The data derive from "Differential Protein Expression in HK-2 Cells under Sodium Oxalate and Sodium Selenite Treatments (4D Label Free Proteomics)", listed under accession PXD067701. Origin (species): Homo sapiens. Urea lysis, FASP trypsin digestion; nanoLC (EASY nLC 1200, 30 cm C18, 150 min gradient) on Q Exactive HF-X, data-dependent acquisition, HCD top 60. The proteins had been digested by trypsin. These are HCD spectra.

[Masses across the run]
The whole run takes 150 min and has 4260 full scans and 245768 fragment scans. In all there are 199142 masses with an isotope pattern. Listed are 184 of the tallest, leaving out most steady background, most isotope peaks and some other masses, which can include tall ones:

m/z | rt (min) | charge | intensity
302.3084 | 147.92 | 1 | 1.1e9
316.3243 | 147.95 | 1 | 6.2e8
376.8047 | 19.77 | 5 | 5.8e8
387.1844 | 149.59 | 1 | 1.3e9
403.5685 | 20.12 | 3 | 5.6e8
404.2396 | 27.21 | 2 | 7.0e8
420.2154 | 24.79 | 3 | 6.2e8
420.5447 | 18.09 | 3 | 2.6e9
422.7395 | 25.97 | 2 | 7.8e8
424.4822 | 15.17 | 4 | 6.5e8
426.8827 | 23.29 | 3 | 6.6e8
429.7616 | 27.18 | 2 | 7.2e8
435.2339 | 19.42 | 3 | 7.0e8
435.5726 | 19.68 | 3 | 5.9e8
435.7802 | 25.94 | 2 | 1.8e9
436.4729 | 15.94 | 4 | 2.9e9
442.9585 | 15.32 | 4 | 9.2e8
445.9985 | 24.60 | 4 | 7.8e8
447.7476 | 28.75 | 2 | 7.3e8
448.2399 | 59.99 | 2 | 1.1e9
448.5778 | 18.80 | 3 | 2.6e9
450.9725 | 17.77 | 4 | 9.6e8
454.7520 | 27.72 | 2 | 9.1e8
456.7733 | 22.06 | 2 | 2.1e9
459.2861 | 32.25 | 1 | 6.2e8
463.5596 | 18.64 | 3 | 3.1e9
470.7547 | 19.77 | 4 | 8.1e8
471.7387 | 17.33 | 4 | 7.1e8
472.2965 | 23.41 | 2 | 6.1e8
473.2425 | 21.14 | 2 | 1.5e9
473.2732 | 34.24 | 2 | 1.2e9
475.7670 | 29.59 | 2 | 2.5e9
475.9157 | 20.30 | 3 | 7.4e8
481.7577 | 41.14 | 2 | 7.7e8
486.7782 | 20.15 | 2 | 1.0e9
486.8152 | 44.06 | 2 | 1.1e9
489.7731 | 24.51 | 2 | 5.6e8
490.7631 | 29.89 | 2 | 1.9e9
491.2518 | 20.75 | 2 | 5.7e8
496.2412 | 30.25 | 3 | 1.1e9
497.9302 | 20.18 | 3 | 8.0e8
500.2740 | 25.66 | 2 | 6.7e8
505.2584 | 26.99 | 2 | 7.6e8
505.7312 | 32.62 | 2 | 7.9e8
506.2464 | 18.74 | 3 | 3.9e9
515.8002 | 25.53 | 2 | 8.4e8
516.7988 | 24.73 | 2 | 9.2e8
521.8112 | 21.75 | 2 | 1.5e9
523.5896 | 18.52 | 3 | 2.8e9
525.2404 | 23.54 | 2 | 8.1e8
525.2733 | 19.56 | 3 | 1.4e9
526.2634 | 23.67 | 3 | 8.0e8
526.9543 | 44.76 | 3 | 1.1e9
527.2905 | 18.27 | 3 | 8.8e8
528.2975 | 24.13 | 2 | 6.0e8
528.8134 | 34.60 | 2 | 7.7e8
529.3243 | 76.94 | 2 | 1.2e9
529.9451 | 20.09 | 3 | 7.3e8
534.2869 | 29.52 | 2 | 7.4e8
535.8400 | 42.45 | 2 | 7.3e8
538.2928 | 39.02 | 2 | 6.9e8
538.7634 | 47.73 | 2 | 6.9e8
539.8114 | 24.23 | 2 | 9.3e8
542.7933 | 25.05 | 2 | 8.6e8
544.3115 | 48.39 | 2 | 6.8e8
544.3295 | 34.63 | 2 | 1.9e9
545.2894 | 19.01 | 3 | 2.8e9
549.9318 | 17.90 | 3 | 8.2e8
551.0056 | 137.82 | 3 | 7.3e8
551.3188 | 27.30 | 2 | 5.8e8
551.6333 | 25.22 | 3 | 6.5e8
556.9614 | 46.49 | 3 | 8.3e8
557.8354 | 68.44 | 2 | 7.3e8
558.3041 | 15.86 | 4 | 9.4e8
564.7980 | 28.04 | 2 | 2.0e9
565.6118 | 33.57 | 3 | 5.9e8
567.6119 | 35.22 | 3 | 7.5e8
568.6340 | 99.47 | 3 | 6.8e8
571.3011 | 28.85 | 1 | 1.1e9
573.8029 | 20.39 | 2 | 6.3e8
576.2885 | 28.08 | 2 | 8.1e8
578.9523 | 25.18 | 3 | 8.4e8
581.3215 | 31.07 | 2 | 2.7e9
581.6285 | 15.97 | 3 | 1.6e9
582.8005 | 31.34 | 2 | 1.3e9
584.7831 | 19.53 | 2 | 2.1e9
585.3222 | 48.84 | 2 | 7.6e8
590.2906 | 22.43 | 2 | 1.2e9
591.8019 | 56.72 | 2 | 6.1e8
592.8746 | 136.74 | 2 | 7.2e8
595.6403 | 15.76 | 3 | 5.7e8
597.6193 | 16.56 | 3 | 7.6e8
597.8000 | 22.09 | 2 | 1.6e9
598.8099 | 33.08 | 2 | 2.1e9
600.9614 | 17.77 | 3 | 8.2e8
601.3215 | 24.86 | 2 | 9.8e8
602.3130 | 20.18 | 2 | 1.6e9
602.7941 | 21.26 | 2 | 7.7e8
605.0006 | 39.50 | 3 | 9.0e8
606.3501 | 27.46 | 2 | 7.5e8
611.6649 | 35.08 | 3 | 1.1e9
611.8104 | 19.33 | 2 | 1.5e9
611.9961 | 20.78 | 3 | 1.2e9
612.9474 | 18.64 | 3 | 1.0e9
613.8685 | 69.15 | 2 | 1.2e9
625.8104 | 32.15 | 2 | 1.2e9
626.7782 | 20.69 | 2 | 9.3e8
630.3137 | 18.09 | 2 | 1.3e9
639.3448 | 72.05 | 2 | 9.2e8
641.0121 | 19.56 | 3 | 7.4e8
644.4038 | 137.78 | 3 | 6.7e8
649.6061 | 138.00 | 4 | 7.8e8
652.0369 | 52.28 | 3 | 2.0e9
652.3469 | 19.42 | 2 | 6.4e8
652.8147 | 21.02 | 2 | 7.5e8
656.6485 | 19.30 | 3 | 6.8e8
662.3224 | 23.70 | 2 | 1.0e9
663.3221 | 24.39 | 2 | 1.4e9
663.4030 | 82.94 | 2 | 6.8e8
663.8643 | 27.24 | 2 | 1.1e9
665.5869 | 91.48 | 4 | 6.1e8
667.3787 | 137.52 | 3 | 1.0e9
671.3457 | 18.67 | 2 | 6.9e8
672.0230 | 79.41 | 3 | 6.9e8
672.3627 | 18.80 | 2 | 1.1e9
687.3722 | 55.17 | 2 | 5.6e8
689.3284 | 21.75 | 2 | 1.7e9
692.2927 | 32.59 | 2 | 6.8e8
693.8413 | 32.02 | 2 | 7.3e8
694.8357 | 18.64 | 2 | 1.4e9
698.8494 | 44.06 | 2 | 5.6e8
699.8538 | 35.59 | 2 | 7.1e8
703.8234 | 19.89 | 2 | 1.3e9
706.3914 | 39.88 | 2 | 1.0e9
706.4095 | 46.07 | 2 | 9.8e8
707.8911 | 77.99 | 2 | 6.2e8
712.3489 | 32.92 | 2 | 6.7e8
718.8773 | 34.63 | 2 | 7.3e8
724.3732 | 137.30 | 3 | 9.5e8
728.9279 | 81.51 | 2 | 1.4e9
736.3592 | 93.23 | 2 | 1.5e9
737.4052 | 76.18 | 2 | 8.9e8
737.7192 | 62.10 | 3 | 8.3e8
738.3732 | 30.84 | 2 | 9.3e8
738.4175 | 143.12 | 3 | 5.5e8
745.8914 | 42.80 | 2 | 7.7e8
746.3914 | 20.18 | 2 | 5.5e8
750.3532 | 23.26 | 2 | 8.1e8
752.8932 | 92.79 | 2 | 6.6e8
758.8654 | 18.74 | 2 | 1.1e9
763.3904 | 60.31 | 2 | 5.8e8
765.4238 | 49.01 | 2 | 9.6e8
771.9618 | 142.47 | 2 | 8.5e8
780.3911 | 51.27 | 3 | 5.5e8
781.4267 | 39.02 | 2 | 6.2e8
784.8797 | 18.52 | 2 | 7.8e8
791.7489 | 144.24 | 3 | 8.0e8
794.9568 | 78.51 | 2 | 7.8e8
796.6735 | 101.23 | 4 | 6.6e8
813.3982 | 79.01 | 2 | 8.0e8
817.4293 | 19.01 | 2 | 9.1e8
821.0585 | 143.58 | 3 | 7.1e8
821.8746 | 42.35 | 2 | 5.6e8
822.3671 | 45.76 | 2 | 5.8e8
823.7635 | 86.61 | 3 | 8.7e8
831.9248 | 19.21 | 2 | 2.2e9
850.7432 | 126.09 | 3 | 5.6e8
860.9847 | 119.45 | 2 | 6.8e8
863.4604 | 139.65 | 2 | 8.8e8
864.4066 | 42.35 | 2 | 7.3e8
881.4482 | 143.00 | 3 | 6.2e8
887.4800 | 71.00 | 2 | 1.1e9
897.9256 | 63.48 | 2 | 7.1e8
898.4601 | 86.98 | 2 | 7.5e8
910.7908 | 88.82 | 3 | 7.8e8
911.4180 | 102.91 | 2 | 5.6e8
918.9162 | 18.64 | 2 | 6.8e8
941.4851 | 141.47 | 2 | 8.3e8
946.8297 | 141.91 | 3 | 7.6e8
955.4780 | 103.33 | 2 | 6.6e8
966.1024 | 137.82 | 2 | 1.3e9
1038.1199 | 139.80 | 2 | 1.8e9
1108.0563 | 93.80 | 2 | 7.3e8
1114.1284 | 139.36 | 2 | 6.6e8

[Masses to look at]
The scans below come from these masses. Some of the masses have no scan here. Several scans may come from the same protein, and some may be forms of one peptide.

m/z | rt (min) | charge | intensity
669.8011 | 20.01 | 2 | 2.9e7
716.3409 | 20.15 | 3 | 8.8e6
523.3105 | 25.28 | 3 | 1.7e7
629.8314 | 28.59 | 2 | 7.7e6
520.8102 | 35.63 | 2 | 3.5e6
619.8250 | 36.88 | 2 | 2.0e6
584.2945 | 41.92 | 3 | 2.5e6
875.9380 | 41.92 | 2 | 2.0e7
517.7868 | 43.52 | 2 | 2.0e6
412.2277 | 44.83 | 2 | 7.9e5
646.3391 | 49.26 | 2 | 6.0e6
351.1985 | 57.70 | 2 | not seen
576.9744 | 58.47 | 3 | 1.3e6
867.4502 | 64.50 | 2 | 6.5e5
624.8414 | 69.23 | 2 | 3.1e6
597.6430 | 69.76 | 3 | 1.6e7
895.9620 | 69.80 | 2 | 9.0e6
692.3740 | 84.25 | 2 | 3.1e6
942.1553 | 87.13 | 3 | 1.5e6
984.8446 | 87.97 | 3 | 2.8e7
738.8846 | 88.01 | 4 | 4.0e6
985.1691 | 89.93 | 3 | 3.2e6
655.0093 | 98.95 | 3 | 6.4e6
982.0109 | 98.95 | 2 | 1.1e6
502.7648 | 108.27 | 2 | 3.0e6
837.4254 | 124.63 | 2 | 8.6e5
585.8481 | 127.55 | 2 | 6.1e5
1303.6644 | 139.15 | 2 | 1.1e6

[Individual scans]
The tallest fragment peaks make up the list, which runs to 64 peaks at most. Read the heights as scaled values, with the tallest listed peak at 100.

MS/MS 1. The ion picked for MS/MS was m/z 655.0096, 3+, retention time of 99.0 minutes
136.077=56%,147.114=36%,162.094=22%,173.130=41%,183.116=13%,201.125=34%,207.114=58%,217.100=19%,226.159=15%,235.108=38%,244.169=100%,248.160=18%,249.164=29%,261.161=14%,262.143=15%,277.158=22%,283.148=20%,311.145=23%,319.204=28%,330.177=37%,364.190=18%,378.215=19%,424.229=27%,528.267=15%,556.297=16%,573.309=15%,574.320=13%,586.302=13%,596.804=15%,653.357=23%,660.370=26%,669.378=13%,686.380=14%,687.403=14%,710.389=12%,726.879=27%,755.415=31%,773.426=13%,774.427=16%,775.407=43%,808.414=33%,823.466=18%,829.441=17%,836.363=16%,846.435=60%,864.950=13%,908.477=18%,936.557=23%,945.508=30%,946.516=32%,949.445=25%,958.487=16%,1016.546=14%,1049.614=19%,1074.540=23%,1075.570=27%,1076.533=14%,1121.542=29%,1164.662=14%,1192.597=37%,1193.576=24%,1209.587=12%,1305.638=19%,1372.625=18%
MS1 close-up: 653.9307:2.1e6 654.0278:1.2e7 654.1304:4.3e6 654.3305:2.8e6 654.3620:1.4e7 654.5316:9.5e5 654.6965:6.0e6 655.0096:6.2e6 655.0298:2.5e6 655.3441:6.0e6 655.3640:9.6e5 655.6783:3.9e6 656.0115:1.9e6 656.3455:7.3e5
Matched peaks:
147.114,y(1)
244.169,y(2)
829.441,y(7)
958.487,y(8)
1121.542,y(9)
1192.597,y(10)
596.804,y(10)^2+
653.357,y(11)^2+
726.879,y(12)^2+
808.414,y(13)^2+
864.950,y(14)^2+
908.477,y(15)^2+
235.108,b(2)
226.159,y(2)-18
217.100,b(2)-18
330.177,b(3)-18
207.114,a(2)
364.190,SLY internal
424.229,LYF internal
136.077,imm. Y
Matches:
#1 FSLYFLAYEDKNDIPK (confident)
Source protein: Lactoylglutathione lyase (GLO1, Q04760)

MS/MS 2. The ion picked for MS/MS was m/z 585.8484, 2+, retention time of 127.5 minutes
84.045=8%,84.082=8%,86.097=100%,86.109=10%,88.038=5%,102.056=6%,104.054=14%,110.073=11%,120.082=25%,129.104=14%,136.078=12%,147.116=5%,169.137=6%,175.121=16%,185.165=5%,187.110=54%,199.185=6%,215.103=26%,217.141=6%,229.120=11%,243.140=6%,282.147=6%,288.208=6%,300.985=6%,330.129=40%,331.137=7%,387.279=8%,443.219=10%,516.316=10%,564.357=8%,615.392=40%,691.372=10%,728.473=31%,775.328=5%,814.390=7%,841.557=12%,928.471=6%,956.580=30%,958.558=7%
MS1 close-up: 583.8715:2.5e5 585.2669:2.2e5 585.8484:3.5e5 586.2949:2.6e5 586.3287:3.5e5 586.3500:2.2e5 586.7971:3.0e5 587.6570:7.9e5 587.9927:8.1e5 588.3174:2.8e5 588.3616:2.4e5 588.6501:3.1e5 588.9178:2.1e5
Matched peaks:
175.121,y(1)
288.208,y(2)
387.279,y(3)
516.316,y(4)
615.392,y(5)
728.473,y(6)
841.557,y(7)
956.580,y(8)
215.103,b(2)
330.129,b(3)
443.219,b(4)
88.038,a(1)
187.110,a(2)
229.120,DL internal
84.045,imm. E-18
86.097,imm. L/I
102.056,imm. E
Matches:
#1 DVDLIVEVLR (confident)
Source protein: La-related protein 4B (LARP4B, Q92615)

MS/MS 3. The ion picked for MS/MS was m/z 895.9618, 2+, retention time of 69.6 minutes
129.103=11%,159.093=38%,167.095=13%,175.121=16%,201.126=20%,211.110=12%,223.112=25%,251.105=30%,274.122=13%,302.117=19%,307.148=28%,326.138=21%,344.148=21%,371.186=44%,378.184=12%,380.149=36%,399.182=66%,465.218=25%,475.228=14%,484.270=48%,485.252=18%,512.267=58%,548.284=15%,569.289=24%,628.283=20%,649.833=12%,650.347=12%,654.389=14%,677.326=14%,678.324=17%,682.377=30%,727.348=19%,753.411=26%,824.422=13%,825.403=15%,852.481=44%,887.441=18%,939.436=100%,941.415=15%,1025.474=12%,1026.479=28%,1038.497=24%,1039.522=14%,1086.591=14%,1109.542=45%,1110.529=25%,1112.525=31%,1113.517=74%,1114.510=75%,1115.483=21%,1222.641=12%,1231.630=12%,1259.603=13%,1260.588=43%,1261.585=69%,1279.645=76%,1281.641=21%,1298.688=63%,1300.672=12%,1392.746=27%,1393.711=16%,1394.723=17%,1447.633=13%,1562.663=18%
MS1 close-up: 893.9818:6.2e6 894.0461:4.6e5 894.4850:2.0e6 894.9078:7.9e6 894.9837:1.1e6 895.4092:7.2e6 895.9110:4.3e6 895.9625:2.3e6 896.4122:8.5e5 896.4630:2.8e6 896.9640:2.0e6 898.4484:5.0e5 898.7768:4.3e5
Matched peaks:
307.148,y(2)
378.184,y(3)
465.218,y(4)
628.283,y(5)
727.348,y(6)
939.436,y(8)
1038.497,y(9)
1109.542,y(10)
1279.645,y(12)
1392.746,y(13)
399.182,b(4)
512.267,b(5)
569.289,b(6)
682.377,b(7)
753.411,b(8)
852.481,b(9)
129.103,y(1)-18
371.186,a(4)
484.270,a(5)
887.441,precursor-17^2+
Matches:
#1 GFGHIGIAVPDVYSAC[+57.0215]K (confident)
Source protein: Lactoylglutathione lyase (GLO1, Q04760)

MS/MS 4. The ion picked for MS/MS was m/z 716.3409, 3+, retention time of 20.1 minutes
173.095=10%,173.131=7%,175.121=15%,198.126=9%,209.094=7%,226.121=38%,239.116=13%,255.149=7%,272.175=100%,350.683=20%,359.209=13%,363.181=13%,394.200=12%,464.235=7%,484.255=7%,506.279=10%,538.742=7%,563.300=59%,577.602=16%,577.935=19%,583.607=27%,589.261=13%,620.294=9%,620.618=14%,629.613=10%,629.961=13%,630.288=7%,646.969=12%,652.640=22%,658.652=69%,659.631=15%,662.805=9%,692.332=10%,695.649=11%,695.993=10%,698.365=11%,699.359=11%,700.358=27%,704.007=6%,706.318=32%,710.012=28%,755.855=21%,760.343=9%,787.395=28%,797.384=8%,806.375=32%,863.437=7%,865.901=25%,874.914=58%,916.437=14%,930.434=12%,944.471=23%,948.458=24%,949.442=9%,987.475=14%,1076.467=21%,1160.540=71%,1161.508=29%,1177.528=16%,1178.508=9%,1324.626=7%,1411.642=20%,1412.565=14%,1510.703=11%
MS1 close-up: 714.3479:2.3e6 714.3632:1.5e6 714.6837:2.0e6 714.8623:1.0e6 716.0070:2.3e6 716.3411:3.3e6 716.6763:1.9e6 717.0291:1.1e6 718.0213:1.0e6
Matched peaks:
175.121,y(1)
272.175,y(2)
359.209,y(3)
506.279,y(4)
563.300,y(5)
700.358,y(6)
350.683,y(6)^2+
787.395,y(7)
394.200,y(7)^2+
916.437,y(8)
1076.467,y(9)
538.742,y(9)^2+
1177.528,y(10)
589.261,y(10)^2+
662.805,y(11)^2+
1411.642,y(12)
706.318,y(12)^2+
1510.703,y(13)
755.855,y(13)^2+
806.375,y(14)^2+
874.914,y(15)^2+
987.475,y(17)^2+
173.095,b(2)
255.149,y(2)-17
797.384,y(14)-18^2+
865.901,y(15)-18^2+
930.434,y(16)-17^2+
710.012,precursor-18^3+
363.181,PQH internal
464.235,TPQH internal
Matches:
#1 ATPQHTVSFTC[+57.0215]ESHGFSPR isolated at M+1 (fairly confident)

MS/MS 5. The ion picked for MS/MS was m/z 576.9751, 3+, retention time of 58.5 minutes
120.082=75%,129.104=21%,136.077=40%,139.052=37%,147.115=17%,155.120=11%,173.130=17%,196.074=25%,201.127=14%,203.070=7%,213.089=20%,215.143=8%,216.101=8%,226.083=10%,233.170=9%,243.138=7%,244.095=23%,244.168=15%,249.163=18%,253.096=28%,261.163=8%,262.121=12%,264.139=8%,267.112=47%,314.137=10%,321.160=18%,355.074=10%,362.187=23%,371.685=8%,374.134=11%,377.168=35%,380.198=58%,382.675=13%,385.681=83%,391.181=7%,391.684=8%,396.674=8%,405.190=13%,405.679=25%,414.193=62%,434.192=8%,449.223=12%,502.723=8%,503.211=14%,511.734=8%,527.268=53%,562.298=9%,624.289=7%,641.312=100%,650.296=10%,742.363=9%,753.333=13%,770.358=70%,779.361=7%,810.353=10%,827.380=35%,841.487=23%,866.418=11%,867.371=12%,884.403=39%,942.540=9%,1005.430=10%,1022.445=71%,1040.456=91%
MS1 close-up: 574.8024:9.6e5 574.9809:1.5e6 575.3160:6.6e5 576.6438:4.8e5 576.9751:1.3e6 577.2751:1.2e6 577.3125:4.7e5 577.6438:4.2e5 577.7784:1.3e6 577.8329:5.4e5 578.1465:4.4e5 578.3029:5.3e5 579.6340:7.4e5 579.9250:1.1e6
Matched peaks: no assignments
Matches: no reliable match

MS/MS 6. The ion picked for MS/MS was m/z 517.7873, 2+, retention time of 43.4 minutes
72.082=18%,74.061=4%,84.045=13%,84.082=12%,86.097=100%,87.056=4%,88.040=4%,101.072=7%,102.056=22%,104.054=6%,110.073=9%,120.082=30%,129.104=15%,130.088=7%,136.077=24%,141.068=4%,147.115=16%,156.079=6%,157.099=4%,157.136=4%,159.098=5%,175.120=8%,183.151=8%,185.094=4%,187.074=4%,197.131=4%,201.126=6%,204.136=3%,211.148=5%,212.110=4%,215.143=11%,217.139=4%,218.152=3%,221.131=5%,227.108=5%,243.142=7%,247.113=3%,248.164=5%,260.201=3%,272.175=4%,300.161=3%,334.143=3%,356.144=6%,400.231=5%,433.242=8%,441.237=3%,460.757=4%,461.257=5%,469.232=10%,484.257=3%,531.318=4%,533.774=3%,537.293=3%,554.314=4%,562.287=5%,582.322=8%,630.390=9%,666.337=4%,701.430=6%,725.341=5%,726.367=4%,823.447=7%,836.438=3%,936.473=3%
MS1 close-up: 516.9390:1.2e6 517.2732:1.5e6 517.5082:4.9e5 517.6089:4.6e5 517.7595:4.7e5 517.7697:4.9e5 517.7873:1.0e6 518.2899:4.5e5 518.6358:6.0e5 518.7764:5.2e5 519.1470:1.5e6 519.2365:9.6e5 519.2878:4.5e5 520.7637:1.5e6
Matched peaks:
147.115,y(1)
218.152,y(2)
531.318,y(5)
630.390,y(6)
701.430,y(7)
187.074,b(2)
334.143,b(3)
129.104,y(1)-18
130.088,y(1)-17
201.126,y(2)-17
300.161,AVE internal
72.082,imm. V
84.045,imm. E-18
84.082,imm. K-17
86.097,imm. L/I
88.040,imm. D
102.056,imm. E
120.082,imm. F
Matches:
#1 ADFAVEALAK (fairly confident)
Source protein: Myosin-10 (MYH10, P35580) (or a close relative)

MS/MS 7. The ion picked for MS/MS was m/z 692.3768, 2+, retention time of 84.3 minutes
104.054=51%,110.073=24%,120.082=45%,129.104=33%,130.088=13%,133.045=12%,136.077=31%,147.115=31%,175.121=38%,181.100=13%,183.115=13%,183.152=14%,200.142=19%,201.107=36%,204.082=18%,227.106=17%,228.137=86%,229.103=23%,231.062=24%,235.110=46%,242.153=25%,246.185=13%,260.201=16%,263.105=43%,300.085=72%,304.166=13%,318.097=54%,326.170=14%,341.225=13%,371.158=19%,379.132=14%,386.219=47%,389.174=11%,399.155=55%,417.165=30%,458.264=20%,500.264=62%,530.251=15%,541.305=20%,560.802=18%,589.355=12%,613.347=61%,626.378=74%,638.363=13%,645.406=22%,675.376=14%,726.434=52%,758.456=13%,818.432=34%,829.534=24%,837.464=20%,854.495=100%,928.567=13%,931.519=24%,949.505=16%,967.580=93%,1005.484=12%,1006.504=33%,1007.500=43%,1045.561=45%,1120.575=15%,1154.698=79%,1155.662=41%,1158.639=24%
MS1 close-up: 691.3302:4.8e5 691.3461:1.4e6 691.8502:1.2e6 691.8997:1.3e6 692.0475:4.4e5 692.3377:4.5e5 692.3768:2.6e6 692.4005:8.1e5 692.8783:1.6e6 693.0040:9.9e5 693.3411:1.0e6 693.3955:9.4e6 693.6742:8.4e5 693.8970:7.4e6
Matched peaks:
175.121,y(1)
386.219,y(3)
500.264,y(4)
613.347,y(5)
726.434,y(6)
854.495,y(7)
967.580,y(8)
231.062,b(2)
318.097,b(3)
417.165,b(4)
530.251,b(5)
837.464,y(7)-17
300.085,b(3)-18
399.155,b(4)-18
341.225,VIQ internal
Matches:
#1 DDSVIQLLNPNR (confident)
Source protein: Cell adhesion molecule 1 (CADM1, Q9BY67)

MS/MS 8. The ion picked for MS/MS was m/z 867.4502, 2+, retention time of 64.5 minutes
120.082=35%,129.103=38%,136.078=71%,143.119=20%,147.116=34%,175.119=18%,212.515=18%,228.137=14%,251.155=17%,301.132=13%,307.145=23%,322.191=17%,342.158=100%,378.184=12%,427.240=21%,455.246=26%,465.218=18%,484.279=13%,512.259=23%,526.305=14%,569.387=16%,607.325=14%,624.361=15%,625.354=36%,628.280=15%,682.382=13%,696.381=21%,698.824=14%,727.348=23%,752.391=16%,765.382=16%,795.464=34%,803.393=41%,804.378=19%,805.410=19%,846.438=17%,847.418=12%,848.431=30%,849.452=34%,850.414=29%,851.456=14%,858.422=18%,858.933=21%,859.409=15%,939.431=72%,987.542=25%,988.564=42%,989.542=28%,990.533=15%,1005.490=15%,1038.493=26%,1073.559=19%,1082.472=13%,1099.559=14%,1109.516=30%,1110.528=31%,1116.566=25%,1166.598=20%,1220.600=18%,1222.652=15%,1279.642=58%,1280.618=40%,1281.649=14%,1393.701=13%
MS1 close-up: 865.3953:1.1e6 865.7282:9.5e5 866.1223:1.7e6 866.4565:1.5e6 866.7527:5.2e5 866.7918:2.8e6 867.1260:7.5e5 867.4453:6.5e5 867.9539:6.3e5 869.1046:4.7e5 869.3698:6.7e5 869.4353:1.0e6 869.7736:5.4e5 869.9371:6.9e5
Against scan 3, the neutral mass is about 57.02 Da lighter. The peaks in common include scan 3's y(2), y(3), y(4), y(5), y(6), y(8), y(9) and y(12). Shifted by that mass: that scan's b(4) to 342.158 (b(3) here), b(5) to 455.246 (b(4) here), b(6) to 512.259 (b(5) here), b(7) to 625.354 (b(6) here), b(8) to 696.381 (b(7) here).
Matched peaks:
147.116,y(1)
307.145,y(2)
378.184,y(3)
465.218,y(4)
628.280,y(5)
727.348,y(6)
939.431,y(8)
1038.493,y(9)
1109.516,y(10)
1279.642,y(12)
765.382,y(14)^2+
342.158,b(3)
455.246,b(4)
512.259,b(5)
625.354,b(6)
696.381,b(7)
795.464,b(8)
129.103,y(1)-18
607.325,b(6)-18
989.542,b(10)-18
858.422,precursor-18^2+
858.933,precursor-17^2+
120.082,imm. F
136.078,imm. Y
1110.528,y(10) isotope
Matches:
#1 FGHIGIAVPDVYSAC[+57.0215]K (confident)
Source protein: Lactoylglutathione lyase (GLO1, Q04760)

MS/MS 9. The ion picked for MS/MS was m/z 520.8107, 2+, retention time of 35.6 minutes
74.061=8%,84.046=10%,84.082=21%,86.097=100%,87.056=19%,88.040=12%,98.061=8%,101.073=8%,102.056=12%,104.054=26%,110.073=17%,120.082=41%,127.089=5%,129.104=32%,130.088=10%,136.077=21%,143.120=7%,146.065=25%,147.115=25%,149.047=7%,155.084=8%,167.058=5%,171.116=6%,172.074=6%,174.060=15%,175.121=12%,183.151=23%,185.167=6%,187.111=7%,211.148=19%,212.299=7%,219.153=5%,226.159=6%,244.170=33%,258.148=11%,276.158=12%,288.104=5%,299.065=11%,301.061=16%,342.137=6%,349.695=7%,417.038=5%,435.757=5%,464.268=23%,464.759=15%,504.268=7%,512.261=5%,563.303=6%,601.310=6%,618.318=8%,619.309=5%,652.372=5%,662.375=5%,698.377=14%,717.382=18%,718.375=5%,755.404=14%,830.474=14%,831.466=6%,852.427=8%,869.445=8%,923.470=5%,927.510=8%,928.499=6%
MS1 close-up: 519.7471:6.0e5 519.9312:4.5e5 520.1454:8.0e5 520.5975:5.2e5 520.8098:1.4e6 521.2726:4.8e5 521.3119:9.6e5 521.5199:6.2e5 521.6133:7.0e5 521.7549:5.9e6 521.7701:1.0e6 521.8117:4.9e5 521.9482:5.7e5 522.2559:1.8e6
Matched peaks:
147.115,y(1)
276.158,y(2)
618.318,y(5)
717.382,y(6)
830.474,y(7)
927.510,y(8)
464.268,y(8)^2+
211.148,b(2)
129.104,y(1)-18
130.088,y(1)-17
258.148,y(2)-18
183.151,a(2)
652.372,PLVQVD internal
84.046,imm. E-18
84.082,imm. K-17
86.097,imm. L/I
88.040,imm. D
101.073,imm. Q
102.056,imm. E
Matches:
#1 LPLVQVDEK (confident)
Source protein: La-related protein 4B (LARP4B, Q92615)

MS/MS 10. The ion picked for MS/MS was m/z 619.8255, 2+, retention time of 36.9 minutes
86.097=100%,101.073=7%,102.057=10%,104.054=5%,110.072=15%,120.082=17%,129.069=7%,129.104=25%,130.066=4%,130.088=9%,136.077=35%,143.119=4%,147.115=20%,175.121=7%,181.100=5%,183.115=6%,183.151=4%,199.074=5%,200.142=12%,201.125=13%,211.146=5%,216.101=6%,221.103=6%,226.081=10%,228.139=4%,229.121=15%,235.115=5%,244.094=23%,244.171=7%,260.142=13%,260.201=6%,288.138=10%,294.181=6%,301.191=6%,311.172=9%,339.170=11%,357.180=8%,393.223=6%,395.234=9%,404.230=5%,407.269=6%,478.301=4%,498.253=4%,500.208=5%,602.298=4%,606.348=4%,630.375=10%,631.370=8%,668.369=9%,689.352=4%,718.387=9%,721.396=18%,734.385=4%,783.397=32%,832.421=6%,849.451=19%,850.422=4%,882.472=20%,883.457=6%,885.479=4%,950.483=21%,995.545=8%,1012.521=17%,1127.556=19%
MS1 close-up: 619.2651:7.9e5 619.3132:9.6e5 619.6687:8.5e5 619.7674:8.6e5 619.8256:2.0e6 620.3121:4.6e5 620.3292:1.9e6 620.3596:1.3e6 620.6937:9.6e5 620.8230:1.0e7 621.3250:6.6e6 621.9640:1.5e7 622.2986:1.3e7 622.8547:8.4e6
Matched peaks:
147.115,y(1)
294.181,y(2)
395.234,y(3)
668.369,y(6)
783.397,y(7)
882.472,y(8)
995.545,y(9)
244.094,b(2)
357.180,b(3)
129.104,y(1)-18
130.088,y(1)-17
226.081,b(2)-18
339.170,b(3)-18
102.057,a(1)
216.101,a(2)
183.115,VT-18 internal
200.142,NL-28 internal
201.125,VT internal
228.139,NL internal
86.097,imm. L/I
120.082,imm. F
Matches:
#1 ENLVDSSVTFK (confident)
Source protein: Vesicle-associated membrane protein 7 (VAMP7, P51809)

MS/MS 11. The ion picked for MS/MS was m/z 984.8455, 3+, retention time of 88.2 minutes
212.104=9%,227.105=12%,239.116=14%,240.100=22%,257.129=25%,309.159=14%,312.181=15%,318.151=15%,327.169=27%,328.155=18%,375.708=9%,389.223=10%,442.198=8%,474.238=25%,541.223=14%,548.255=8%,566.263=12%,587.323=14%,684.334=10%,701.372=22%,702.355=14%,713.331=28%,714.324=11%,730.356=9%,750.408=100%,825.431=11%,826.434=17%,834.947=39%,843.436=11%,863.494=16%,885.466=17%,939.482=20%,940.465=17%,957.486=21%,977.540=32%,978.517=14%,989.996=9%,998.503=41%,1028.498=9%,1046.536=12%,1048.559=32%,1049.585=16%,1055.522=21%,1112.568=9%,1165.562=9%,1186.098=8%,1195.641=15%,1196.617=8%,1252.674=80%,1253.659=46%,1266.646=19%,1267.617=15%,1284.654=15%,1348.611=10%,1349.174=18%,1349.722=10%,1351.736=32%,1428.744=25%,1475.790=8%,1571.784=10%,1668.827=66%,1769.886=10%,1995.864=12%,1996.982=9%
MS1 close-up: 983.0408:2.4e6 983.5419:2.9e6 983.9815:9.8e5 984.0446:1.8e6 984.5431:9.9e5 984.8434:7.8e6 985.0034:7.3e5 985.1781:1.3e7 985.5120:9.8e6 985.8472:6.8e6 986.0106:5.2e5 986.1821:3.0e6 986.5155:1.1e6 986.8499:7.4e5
Matched peaks:
312.181,y(2)
750.408,y(6)
375.708,y(6)^2+
863.494,y(7)
977.540,y(8)
1048.559,y(9)
1195.641,y(10)
1252.674,y(11)
1351.736,y(12)
1571.784,y(14)
1668.827,y(15)
834.947,y(15)^2+
1769.886,y(16)
885.466,y(16)^2+
998.503,y(18)^2+
1055.522,y(19)^2+
257.129,b(2)
730.356,b(6)
843.436,b(7)
957.486,b(8)
1284.654,b(11)
826.434,y(15)-17^2+
989.996,y(18)-17^2+
1046.536,y(19)-18^2+
239.116,b(2)-18
240.100,b(2)-17
566.263,b(5)-17
713.331,b(6)-17
825.431,b(7)-18
939.482,b(8)-18
940.465,b(8)-17
1165.562,b(10)-18
1266.646,b(11)-18
1267.617,b(11)-17
212.104,NP internal
227.105,PE internal
309.159,QPT-18 internal
327.169,QPT internal
328.155,PET internal
389.223,QFI internal
442.198,NPET internal
474.238,PTQF internal
587.323,PTQFI internal
701.372,PTQFIN internal
Matches:
#1 QQPTQFINPETPGYVGFANLPNQVHR (confident)
Source protein: Septin-2 (SEPTIN2, Q15019)

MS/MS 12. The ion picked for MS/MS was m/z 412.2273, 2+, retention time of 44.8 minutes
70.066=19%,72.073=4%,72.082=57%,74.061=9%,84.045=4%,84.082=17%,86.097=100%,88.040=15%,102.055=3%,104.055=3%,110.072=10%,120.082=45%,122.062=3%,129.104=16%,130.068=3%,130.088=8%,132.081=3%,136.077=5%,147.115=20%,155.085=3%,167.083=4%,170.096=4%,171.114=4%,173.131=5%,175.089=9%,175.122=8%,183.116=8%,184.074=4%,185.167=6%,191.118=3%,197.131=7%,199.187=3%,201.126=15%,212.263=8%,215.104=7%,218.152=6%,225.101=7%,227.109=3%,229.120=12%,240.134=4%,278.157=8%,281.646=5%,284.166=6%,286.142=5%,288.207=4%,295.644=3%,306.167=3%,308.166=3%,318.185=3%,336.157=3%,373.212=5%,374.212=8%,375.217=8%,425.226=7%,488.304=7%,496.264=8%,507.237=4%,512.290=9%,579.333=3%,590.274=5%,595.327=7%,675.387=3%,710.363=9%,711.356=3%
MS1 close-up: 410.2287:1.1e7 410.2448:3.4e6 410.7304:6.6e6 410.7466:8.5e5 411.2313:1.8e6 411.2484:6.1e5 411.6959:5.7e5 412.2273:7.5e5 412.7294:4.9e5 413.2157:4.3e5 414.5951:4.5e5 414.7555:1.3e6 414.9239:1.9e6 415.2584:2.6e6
Matched peaks:
147.115,y(1)
278.157,y(2)
425.226,y(3)
496.264,y(4)
595.327,y(5)
710.363,y(6)
229.120,b(2)
129.104,y(1)-18
130.088,y(1)-17
201.126,a(2)
171.114,VA internal
215.104,DV internal
286.142,DVA internal
318.185,VAF internal
72.082,imm. V
84.082,imm. K-17
86.097,imm. L/I
88.040,imm. D
104.055,imm. M
120.082,imm. F
Matches:
#1 LDVAFMK (confident)
Source protein: Septin-2 (SEPTIN2, Q15019)

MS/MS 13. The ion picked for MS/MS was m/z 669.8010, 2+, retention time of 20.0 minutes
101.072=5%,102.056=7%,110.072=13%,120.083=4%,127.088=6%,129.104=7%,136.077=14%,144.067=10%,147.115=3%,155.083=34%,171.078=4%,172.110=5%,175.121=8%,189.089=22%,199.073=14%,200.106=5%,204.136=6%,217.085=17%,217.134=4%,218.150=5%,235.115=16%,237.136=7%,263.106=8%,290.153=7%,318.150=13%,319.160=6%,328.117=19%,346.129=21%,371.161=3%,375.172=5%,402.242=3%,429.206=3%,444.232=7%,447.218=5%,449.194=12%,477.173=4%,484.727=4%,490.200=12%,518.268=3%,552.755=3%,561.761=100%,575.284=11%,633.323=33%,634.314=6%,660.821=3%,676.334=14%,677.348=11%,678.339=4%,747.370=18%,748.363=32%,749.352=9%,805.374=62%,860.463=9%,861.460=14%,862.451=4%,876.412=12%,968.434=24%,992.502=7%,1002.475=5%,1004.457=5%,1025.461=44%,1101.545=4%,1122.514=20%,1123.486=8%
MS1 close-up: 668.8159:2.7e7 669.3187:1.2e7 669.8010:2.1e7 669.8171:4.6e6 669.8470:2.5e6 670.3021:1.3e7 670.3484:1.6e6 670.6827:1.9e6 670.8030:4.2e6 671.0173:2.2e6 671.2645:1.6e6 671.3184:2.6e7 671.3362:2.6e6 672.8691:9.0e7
Matched peaks:
175.121,y(1)
449.194,y(3)
633.323,y(5)
805.374,y(7)
968.434,y(8)
484.727,y(8)^2+
1025.461,y(9)
1122.514,y(10)
561.761,y(10)^2+
217.085,b(2)
371.161,b(4)
552.755,y(10)-18^2+
199.073,b(2)-18
189.089,a(2)
127.088,PG-28 internal
155.083,PG internal
318.150,PGY internal
375.172,PGYG internal
490.200,PGYGD internal
136.077,imm. Y
Matches:
#1 DTPGYGDAINC[+57.0215]R (confident)
Source protein: Septin-2 (SEPTIN2, Q15019)

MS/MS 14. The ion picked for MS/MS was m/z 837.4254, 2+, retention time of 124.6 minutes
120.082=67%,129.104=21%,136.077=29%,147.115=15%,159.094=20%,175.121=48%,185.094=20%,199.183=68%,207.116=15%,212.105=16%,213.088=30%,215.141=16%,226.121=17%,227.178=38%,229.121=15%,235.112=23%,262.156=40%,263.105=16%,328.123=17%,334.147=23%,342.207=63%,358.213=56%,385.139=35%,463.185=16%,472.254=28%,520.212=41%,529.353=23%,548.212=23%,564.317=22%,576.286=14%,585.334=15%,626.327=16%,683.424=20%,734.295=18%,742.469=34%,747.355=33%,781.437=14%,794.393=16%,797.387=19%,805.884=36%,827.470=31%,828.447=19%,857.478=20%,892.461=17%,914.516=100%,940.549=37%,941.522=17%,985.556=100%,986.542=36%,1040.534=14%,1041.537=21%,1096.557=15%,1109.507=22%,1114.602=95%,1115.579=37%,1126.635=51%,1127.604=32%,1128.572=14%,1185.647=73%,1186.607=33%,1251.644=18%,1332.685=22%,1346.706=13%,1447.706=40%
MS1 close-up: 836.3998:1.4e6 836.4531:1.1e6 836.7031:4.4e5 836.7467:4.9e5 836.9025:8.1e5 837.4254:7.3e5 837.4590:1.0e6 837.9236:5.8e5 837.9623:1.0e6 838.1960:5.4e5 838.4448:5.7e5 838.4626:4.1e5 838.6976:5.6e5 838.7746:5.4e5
Matched peaks:
147.115,y(1)
358.213,y(3)
472.254,y(4)
585.334,y(5)
827.470,y(7)
940.549,y(8)
1126.635,y(9)
1346.706,y(11)
213.088,b(2)
328.123,b(3)
385.139,b(4)
548.212,b(5)
734.295,b(6)
129.104,y(1)-18
185.094,a(2)
136.077,imm. Y
159.094,imm. W
Matches:
#1 DPDGYWIEILNPNK (confident)
Source protein: Lactoylglutathione lyase (GLO1, Q04760)

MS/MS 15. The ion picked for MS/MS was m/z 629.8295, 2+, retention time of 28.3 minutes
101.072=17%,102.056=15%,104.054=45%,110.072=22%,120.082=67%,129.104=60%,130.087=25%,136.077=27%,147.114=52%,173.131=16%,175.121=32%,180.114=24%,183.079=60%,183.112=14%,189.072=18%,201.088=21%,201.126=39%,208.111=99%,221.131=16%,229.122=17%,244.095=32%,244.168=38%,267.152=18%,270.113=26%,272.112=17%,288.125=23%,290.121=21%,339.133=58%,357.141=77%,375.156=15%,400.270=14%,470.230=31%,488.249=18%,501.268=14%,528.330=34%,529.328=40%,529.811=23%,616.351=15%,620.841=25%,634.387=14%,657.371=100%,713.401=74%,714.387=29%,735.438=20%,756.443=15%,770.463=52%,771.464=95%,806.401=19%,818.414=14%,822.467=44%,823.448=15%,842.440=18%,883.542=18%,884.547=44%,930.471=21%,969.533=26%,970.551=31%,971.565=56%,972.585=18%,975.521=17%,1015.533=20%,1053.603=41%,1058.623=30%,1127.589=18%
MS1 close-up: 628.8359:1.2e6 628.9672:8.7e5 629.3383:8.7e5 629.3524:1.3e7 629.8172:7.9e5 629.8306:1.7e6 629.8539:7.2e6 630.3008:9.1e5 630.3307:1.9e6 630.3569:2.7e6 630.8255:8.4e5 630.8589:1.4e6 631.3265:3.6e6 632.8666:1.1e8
Matched peaks:
147.114,y(1)
634.387,y(6)
735.438,y(7)
822.467,y(8)
969.533,y(9)
1127.589,y(11)
189.072,b(2)
290.121,b(3)
129.104,y(1)-18
130.087,y(1)-17
272.112,b(3)-18
104.054,imm. M
120.082,imm. F
Matches:
#1 MGTFSTVTSTVK (fairly confident)
Source protein: Signal recognition particle receptor subunit alpha (SRPRA, P08240)

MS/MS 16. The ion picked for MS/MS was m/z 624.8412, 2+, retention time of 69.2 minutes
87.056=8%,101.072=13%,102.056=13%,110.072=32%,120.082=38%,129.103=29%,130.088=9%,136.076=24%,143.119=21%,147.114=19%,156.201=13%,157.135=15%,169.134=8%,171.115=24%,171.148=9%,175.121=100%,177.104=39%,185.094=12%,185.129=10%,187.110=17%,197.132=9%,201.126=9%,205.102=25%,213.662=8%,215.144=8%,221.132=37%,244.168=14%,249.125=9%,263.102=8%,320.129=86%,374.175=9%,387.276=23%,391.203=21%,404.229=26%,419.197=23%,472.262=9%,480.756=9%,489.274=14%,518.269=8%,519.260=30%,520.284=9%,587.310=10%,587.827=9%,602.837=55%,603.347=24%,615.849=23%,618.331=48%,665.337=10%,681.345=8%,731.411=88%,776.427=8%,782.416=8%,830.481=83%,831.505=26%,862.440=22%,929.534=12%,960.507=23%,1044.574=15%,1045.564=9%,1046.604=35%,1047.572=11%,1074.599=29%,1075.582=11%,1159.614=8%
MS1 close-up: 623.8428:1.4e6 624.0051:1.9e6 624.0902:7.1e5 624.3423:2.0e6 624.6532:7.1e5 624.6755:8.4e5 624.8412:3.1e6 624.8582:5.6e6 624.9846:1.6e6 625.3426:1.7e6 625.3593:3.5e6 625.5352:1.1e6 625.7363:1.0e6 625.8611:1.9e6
Matched peaks:
175.121,y(1)
404.229,y(4)
519.260,y(5)
618.331,y(6)
731.411,y(7)
830.481,y(8)
929.534,y(9)
1044.574,y(10)
205.102,b(2)
320.129,b(3)
419.197,b(4)
518.269,b(5)
587.827,y(11)-17^2+
177.104,a(2)
391.203,a(4)
120.082,imm. F
Matches:
#1 GFDVVLVDTAGR (confident)
Source protein: Signal recognition particle receptor subunit alpha (SRPRA, P08240)

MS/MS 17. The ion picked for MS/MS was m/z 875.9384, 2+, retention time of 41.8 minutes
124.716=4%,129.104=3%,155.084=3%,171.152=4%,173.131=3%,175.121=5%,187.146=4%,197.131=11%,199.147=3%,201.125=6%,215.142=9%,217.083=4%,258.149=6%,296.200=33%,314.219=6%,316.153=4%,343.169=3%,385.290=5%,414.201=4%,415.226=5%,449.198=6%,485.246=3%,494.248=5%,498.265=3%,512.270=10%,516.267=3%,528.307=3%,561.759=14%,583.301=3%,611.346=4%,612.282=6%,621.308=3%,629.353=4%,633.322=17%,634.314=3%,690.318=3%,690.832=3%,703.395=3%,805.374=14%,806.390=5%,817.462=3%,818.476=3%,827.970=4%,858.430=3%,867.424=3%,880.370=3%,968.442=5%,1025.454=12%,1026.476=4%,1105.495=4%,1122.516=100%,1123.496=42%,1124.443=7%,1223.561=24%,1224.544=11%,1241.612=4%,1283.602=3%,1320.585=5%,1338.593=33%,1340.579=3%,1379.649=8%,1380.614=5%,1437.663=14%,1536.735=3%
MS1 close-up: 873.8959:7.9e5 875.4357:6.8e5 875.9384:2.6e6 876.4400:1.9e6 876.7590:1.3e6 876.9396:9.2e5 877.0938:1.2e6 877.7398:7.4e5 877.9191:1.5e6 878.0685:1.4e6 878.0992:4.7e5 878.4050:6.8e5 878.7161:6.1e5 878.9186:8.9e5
Compared with scan 13, the neutral mass is about 412.27 Da heavier. The peaks in common include that scan's y(1), y(3), y(5), y(7), y(8), y(9), y(10) and y(10)^2+. Moved by the same mass: scan 13's b(2) to 629.353 (b(6) here).
Matched peaks:
175.121,y(1)
449.198,y(3)
633.322,y(5)
805.374,y(7)
968.442,y(8)
1025.454,y(9)
1122.516,y(10)
561.759,y(10)^2+
1223.561,y(11)
612.282,y(11)^2+
1338.593,y(12)
1437.663,y(13)
1536.735,y(14)
215.142,b(2)
528.307,b(5)
629.353,b(6)
1105.495,y(10)-17
1320.585,y(12)-18
197.131,b(2)-18
296.200,b(3)-18
611.346,b(6)-18
187.146,a(2)
867.424,precursor-17^2+
155.084,PG internal
171.152,VV-28 internal
173.131,TV-28 internal
199.147,VV internal
201.125,TV internal
217.083,DT internal
316.153,VDT internal
414.201,DAIN internal
415.226,TVVD internal
Matches:
#1 LTVVDTPGYGDAINC[+57.0215]R (confident)
Source protein: Septin-2 (SEPTIN2, Q15019)

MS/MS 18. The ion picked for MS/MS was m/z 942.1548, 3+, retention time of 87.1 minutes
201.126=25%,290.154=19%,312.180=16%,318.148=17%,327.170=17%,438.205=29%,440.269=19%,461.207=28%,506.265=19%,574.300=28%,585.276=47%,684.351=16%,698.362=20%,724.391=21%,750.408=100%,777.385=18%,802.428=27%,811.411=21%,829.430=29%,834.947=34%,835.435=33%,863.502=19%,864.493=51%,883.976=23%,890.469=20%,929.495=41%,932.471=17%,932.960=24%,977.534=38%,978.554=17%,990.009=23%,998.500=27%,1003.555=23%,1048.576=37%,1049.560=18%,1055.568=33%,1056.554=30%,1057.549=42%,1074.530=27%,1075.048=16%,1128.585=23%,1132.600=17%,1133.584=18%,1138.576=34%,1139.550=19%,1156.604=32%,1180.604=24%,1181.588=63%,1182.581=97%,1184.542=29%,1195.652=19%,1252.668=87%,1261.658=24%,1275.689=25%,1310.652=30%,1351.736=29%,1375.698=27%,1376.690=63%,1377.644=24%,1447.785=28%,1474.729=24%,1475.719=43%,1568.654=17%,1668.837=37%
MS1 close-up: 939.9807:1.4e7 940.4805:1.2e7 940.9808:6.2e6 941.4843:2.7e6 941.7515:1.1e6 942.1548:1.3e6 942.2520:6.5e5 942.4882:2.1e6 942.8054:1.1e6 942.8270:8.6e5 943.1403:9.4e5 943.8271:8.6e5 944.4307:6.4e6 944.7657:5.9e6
Compared with scan 11, this peptide measures about 128.07 Da lighter. The peaks in common include that scan's y(6), y(7), y(8), y(9), y(10), y(11), y(12) and y(15)^2+. Shifted by that mass: scan 11's b(8) to 829.430 (b(7) here).
Matched peaks:
312.180,y(2)
750.408,y(6)
863.502,y(7)
977.534,y(8)
1048.576,y(9)
1195.652,y(10)
1252.668,y(11)
1351.736,y(12)
834.947,y(15)^2+
327.170,b(3)
829.430,b(7)
1310.652,b(12)
990.009,y(18)-17^2+
438.205,b(4)-17
585.276,b(5)-17
698.362,b(6)-17
811.411,b(7)-18
1138.576,b(10)-18
1139.550,b(10)-17
318.148,PGY internal
Matches:
#1 QPTQFINPETPGYVGFANLPNQVHR (fairly confident)
Source protein: Septin-2 (SEPTIN2, Q15019)

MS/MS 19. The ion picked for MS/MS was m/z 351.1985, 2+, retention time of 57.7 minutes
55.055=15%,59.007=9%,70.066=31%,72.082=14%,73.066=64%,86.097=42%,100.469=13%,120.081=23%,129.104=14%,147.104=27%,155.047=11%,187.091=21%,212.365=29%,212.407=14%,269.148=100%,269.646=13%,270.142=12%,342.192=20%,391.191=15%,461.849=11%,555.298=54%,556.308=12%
Matched peaks:
342.192,b(4)
Matches:
#1 AGRGGGAR (tentative)
Source protein: PDZ domain-containing RING finger protein 4 (PDZRN4, Q6ZMN7), if the peptide is right

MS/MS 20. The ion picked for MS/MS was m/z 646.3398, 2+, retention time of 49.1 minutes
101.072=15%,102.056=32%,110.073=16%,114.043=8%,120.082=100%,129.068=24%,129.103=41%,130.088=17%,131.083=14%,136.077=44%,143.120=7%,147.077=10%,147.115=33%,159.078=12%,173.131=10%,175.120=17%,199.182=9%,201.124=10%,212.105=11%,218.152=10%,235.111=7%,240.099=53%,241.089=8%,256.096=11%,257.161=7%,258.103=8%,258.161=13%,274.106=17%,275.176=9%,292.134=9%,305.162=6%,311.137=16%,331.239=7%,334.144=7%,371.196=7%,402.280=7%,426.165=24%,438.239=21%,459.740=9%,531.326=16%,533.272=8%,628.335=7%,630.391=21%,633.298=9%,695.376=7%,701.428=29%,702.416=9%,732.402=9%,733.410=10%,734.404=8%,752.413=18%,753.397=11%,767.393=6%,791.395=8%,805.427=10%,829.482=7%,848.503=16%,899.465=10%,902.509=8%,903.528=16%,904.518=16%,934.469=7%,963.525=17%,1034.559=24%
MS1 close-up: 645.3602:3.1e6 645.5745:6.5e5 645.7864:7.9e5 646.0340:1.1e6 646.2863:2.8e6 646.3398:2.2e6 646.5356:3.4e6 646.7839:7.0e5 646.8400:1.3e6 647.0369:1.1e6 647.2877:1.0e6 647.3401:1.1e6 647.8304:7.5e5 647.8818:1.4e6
Compared with scan 6, this peptide measures about 257.11 Da heavier. The peaks in common include scan 6's y(1), y(2), y(5), y(6) and y(7).
Matched peaks:
147.115,y(1)
218.152,y(2)
331.239,y(3)
402.280,y(4)
531.326,y(5)
630.391,y(6)
701.428,y(7)
848.503,y(8)
963.525,y(9)
1034.559,y(10)
129.103,y(1)-18
130.088,y(1)-17
201.124,y(2)-17
240.099,b(2)-18
241.089,b(2)-17
311.137,b(3)-18
426.165,b(4)-18
102.056,a(1)
334.144,ADF internal
371.196,AVEA internal
101.072,imm. Q
120.082,imm. F
Matches:
#1 EQADFAVEALAK (confident)
Source protein: Myosin-10 (MYH10, P35580) (or a close relative)

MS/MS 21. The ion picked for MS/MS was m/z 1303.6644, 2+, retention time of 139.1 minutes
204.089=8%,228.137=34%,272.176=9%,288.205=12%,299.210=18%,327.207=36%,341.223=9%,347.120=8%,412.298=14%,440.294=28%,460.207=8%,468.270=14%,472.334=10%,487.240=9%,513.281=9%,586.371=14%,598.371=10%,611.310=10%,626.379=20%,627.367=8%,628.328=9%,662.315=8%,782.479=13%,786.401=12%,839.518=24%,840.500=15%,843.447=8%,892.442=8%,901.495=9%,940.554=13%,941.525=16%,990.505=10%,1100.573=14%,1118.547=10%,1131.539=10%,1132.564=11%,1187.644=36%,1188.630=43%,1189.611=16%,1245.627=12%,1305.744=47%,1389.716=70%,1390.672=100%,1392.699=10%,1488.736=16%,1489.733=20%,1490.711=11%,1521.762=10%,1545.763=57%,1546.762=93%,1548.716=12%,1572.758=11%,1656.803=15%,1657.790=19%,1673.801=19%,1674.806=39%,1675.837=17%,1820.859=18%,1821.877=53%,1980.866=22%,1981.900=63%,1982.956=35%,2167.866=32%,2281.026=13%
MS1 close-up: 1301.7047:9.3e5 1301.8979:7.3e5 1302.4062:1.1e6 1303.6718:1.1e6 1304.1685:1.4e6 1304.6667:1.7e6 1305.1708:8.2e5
Matched peaks:
288.205,y(2)
586.371,y(5)
782.479,y(7)
839.518,y(8)
940.554,y(9)
1100.573,y(10)
1488.736,y(14)
1545.763,y(15)
1673.801,y(16)
228.137,b(3)
327.207,b(4)
440.294,b(5)
786.401,b(7)
1118.547,b(10)
1656.803,y(16)-17
1131.539,y(20)-18^2+
299.210,a(4)
1489.733,y(14) isotope
1546.762,y(15) isotope
1674.806,y(16) isotope
Matches:
#1 GGLVLWC[+57.0215]FQGVSDSC[+57.0215]TGPVNALIR (confident)
Source protein: Signal recognition particle receptor subunit alpha (SRPRA, P08240)

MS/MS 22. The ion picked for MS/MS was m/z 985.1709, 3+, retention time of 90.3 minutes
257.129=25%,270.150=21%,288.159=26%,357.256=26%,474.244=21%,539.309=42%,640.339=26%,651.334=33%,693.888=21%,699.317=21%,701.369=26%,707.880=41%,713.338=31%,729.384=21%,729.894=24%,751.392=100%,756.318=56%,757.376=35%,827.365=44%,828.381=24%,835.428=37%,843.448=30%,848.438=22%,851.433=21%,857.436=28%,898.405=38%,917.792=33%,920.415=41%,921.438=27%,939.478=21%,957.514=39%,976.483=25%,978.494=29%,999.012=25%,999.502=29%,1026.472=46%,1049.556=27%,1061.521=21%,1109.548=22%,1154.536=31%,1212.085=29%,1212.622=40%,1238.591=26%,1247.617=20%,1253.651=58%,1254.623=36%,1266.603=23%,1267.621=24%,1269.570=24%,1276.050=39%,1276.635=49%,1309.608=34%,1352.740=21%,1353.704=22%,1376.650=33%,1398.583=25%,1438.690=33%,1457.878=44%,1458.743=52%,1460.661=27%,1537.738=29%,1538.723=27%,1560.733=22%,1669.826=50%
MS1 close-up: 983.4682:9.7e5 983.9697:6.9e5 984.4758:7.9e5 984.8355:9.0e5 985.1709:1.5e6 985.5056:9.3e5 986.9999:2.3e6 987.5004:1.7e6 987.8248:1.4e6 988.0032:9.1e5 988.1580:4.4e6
Relative to scan 11, the neutral mass is about 0.98 Da heavier. The peaks in common include scan 11's b(2) and b(7). Moved by the same mass: scan 11's y(6) to 751.392, y(8) to 978.494, y(9) to 1049.556, y(11) to 1253.651, y(12) to 1352.740.
Matched peaks:
539.309,y(4)
751.392,y(6)
978.494,y(8)
1049.556,y(9)
1253.651,y(11)
1352.740,y(12)
1669.826,y(15)
835.428,y(15)^2+
999.012,y(18)^2+
257.129,b(2)
843.448,b(7)
1438.690,b(13)
713.338,b(6)-17
939.478,b(8)-18
1266.603,b(11)-18
1267.621,b(11)-17
701.369,PTQFIN internal
Matches:
#1 QQPTQFINPETPGYVGFANLPN[+0.9840]QVHR (fairly confident)
Source protein: Septin-2 (SEPTIN2, Q15019)

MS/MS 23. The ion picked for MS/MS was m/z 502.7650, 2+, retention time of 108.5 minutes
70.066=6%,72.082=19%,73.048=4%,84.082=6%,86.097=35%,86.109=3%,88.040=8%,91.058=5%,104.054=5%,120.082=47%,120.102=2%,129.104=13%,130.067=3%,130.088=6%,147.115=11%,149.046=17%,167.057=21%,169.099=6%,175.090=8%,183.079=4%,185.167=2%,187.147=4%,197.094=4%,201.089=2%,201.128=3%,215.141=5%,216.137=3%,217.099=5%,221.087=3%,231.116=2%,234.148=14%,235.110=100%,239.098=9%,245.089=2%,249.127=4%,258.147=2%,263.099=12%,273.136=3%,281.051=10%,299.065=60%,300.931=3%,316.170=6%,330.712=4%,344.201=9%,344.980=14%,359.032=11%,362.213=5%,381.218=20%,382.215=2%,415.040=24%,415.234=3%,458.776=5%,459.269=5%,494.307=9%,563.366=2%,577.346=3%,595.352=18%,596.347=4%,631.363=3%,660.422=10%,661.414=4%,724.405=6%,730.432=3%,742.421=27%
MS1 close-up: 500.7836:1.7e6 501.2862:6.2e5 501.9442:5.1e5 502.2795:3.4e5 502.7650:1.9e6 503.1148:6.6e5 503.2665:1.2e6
Matched peaks:
147.115,y(1)
234.148,y(2)
381.218,y(3)
494.307,y(4)
595.352,y(5)
742.421,y(6)
129.104,y(1)-18
130.088,y(1)-17
216.137,y(2)-18
577.346,y(5)-18
724.405,y(6)-18
245.089,b(2)-18
88.040,a(1)
235.110,a(2)
187.147,TI-28 internal
215.141,TI internal
231.116,FT-18 internal
249.127,FT internal
344.201,FTI-18 internal
362.213,FTI internal
84.082,imm. K-17
86.097,imm. L/I
120.082,imm. F
Matches:
#1 DFFTIFSK (confident)
Source protein: Signal recognition particle receptor subunit alpha (SRPRA, P08240)

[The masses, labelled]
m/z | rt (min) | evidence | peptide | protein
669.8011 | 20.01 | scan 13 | DTPGYGDAINC[+57.0215]R | SEPTIN2
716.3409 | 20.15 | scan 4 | ATPQHTVSFTC[+57.0215]ESHGFSPR isolated at M+1 | -
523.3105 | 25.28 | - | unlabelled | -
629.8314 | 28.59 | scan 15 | MGTFSTVTSTVK | SRPRA
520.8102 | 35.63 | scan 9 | LPLVQVDEK | LARP4B
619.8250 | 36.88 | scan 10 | ENLVDSSVTFK | VAMP7
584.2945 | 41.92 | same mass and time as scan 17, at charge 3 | LTVVDTPGYGDAINC[+57.0215]R | SEPTIN2
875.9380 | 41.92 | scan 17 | LTVVDTPGYGDAINC[+57.0215]R | SEPTIN2
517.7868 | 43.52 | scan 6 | ADFAVEALAK | MYH10 (or a close relative)
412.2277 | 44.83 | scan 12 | LDVAFMK | SEPTIN2
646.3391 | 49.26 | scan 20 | EQADFAVEALAK | MYH10 (or a close relative)
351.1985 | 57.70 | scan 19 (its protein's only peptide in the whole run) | AGRGGGAR (only a guess) | PDZRN4, if the peptide is right (rests on one peptide)
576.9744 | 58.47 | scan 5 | unlabelled | -
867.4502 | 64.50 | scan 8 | FGHIGIAVPDVYSAC[+57.0215]K | GLO1
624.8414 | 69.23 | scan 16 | GFDVVLVDTAGR | SRPRA
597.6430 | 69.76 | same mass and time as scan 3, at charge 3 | GFGHIGIAVPDVYSAC[+57.0215]K | GLO1
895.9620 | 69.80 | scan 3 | GFGHIGIAVPDVYSAC[+57.0215]K | GLO1
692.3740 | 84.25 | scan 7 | DDSVIQLLNPNR | CADM1
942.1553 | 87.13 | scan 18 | QPTQFINPETPGYVGFANLPNQVHR | SEPTIN2
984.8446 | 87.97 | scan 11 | QQPTQFINPETPGYVGFANLPNQVHR | SEPTIN2
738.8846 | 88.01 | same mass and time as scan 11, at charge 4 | QQPTQFINPETPGYVGFANLPNQVHR | SEPTIN2
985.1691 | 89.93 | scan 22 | QQPTQFINPETPGYVGFANLPN[+0.9840]QVHR | SEPTIN2
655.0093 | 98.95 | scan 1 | FSLYFLAYEDKNDIPK | GLO1
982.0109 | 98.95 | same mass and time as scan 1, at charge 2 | FSLYFLAYEDKNDIPK | GLO1
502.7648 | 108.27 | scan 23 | DFFTIFSK | SRPRA
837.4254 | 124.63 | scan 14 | DPDGYWIEILNPNK | GLO1
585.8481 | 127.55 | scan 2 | DVDLIVEVLR | LARP4B
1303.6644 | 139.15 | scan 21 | GGLVLWC[+57.0215]FQGVSDSC[+57.0215]TGPVNALIR | SRPRA

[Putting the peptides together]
- Scans 1, 3, 8 and 14: 4 peptides of Lactoylglutathione lyase (GLO1, Q04760). These scans cover residues 68-83, 124-140 and 166-179 of its 184 residues.
- Scans 2 and 9: 2 peptides of La-related protein 4B (LARP4B, Q92615). These scans cover residues 206-215 and 217-225 of its 738 residues.
- Scans 6 and 20: 2 peptides of Myosin-10 (MYH10, P35580). These scans cover residues 415-426 of its 1976 residues. Each could also come from a close relative.
- Scans 11, 12, 13, 17, 18 and 22: 5 peptides of Septin-2 (SEPTIN2, Q15019). These scans cover residues 4-29, 97-112 and 163-169 of its 361 residues.
- Scans 15, 16, 21 and 23: 4 peptides of Signal recognition particle receptor subunit alpha (SRPRA, P08240). These scans cover residues 3-34, 375-386 and 513-524 of its 638 residues.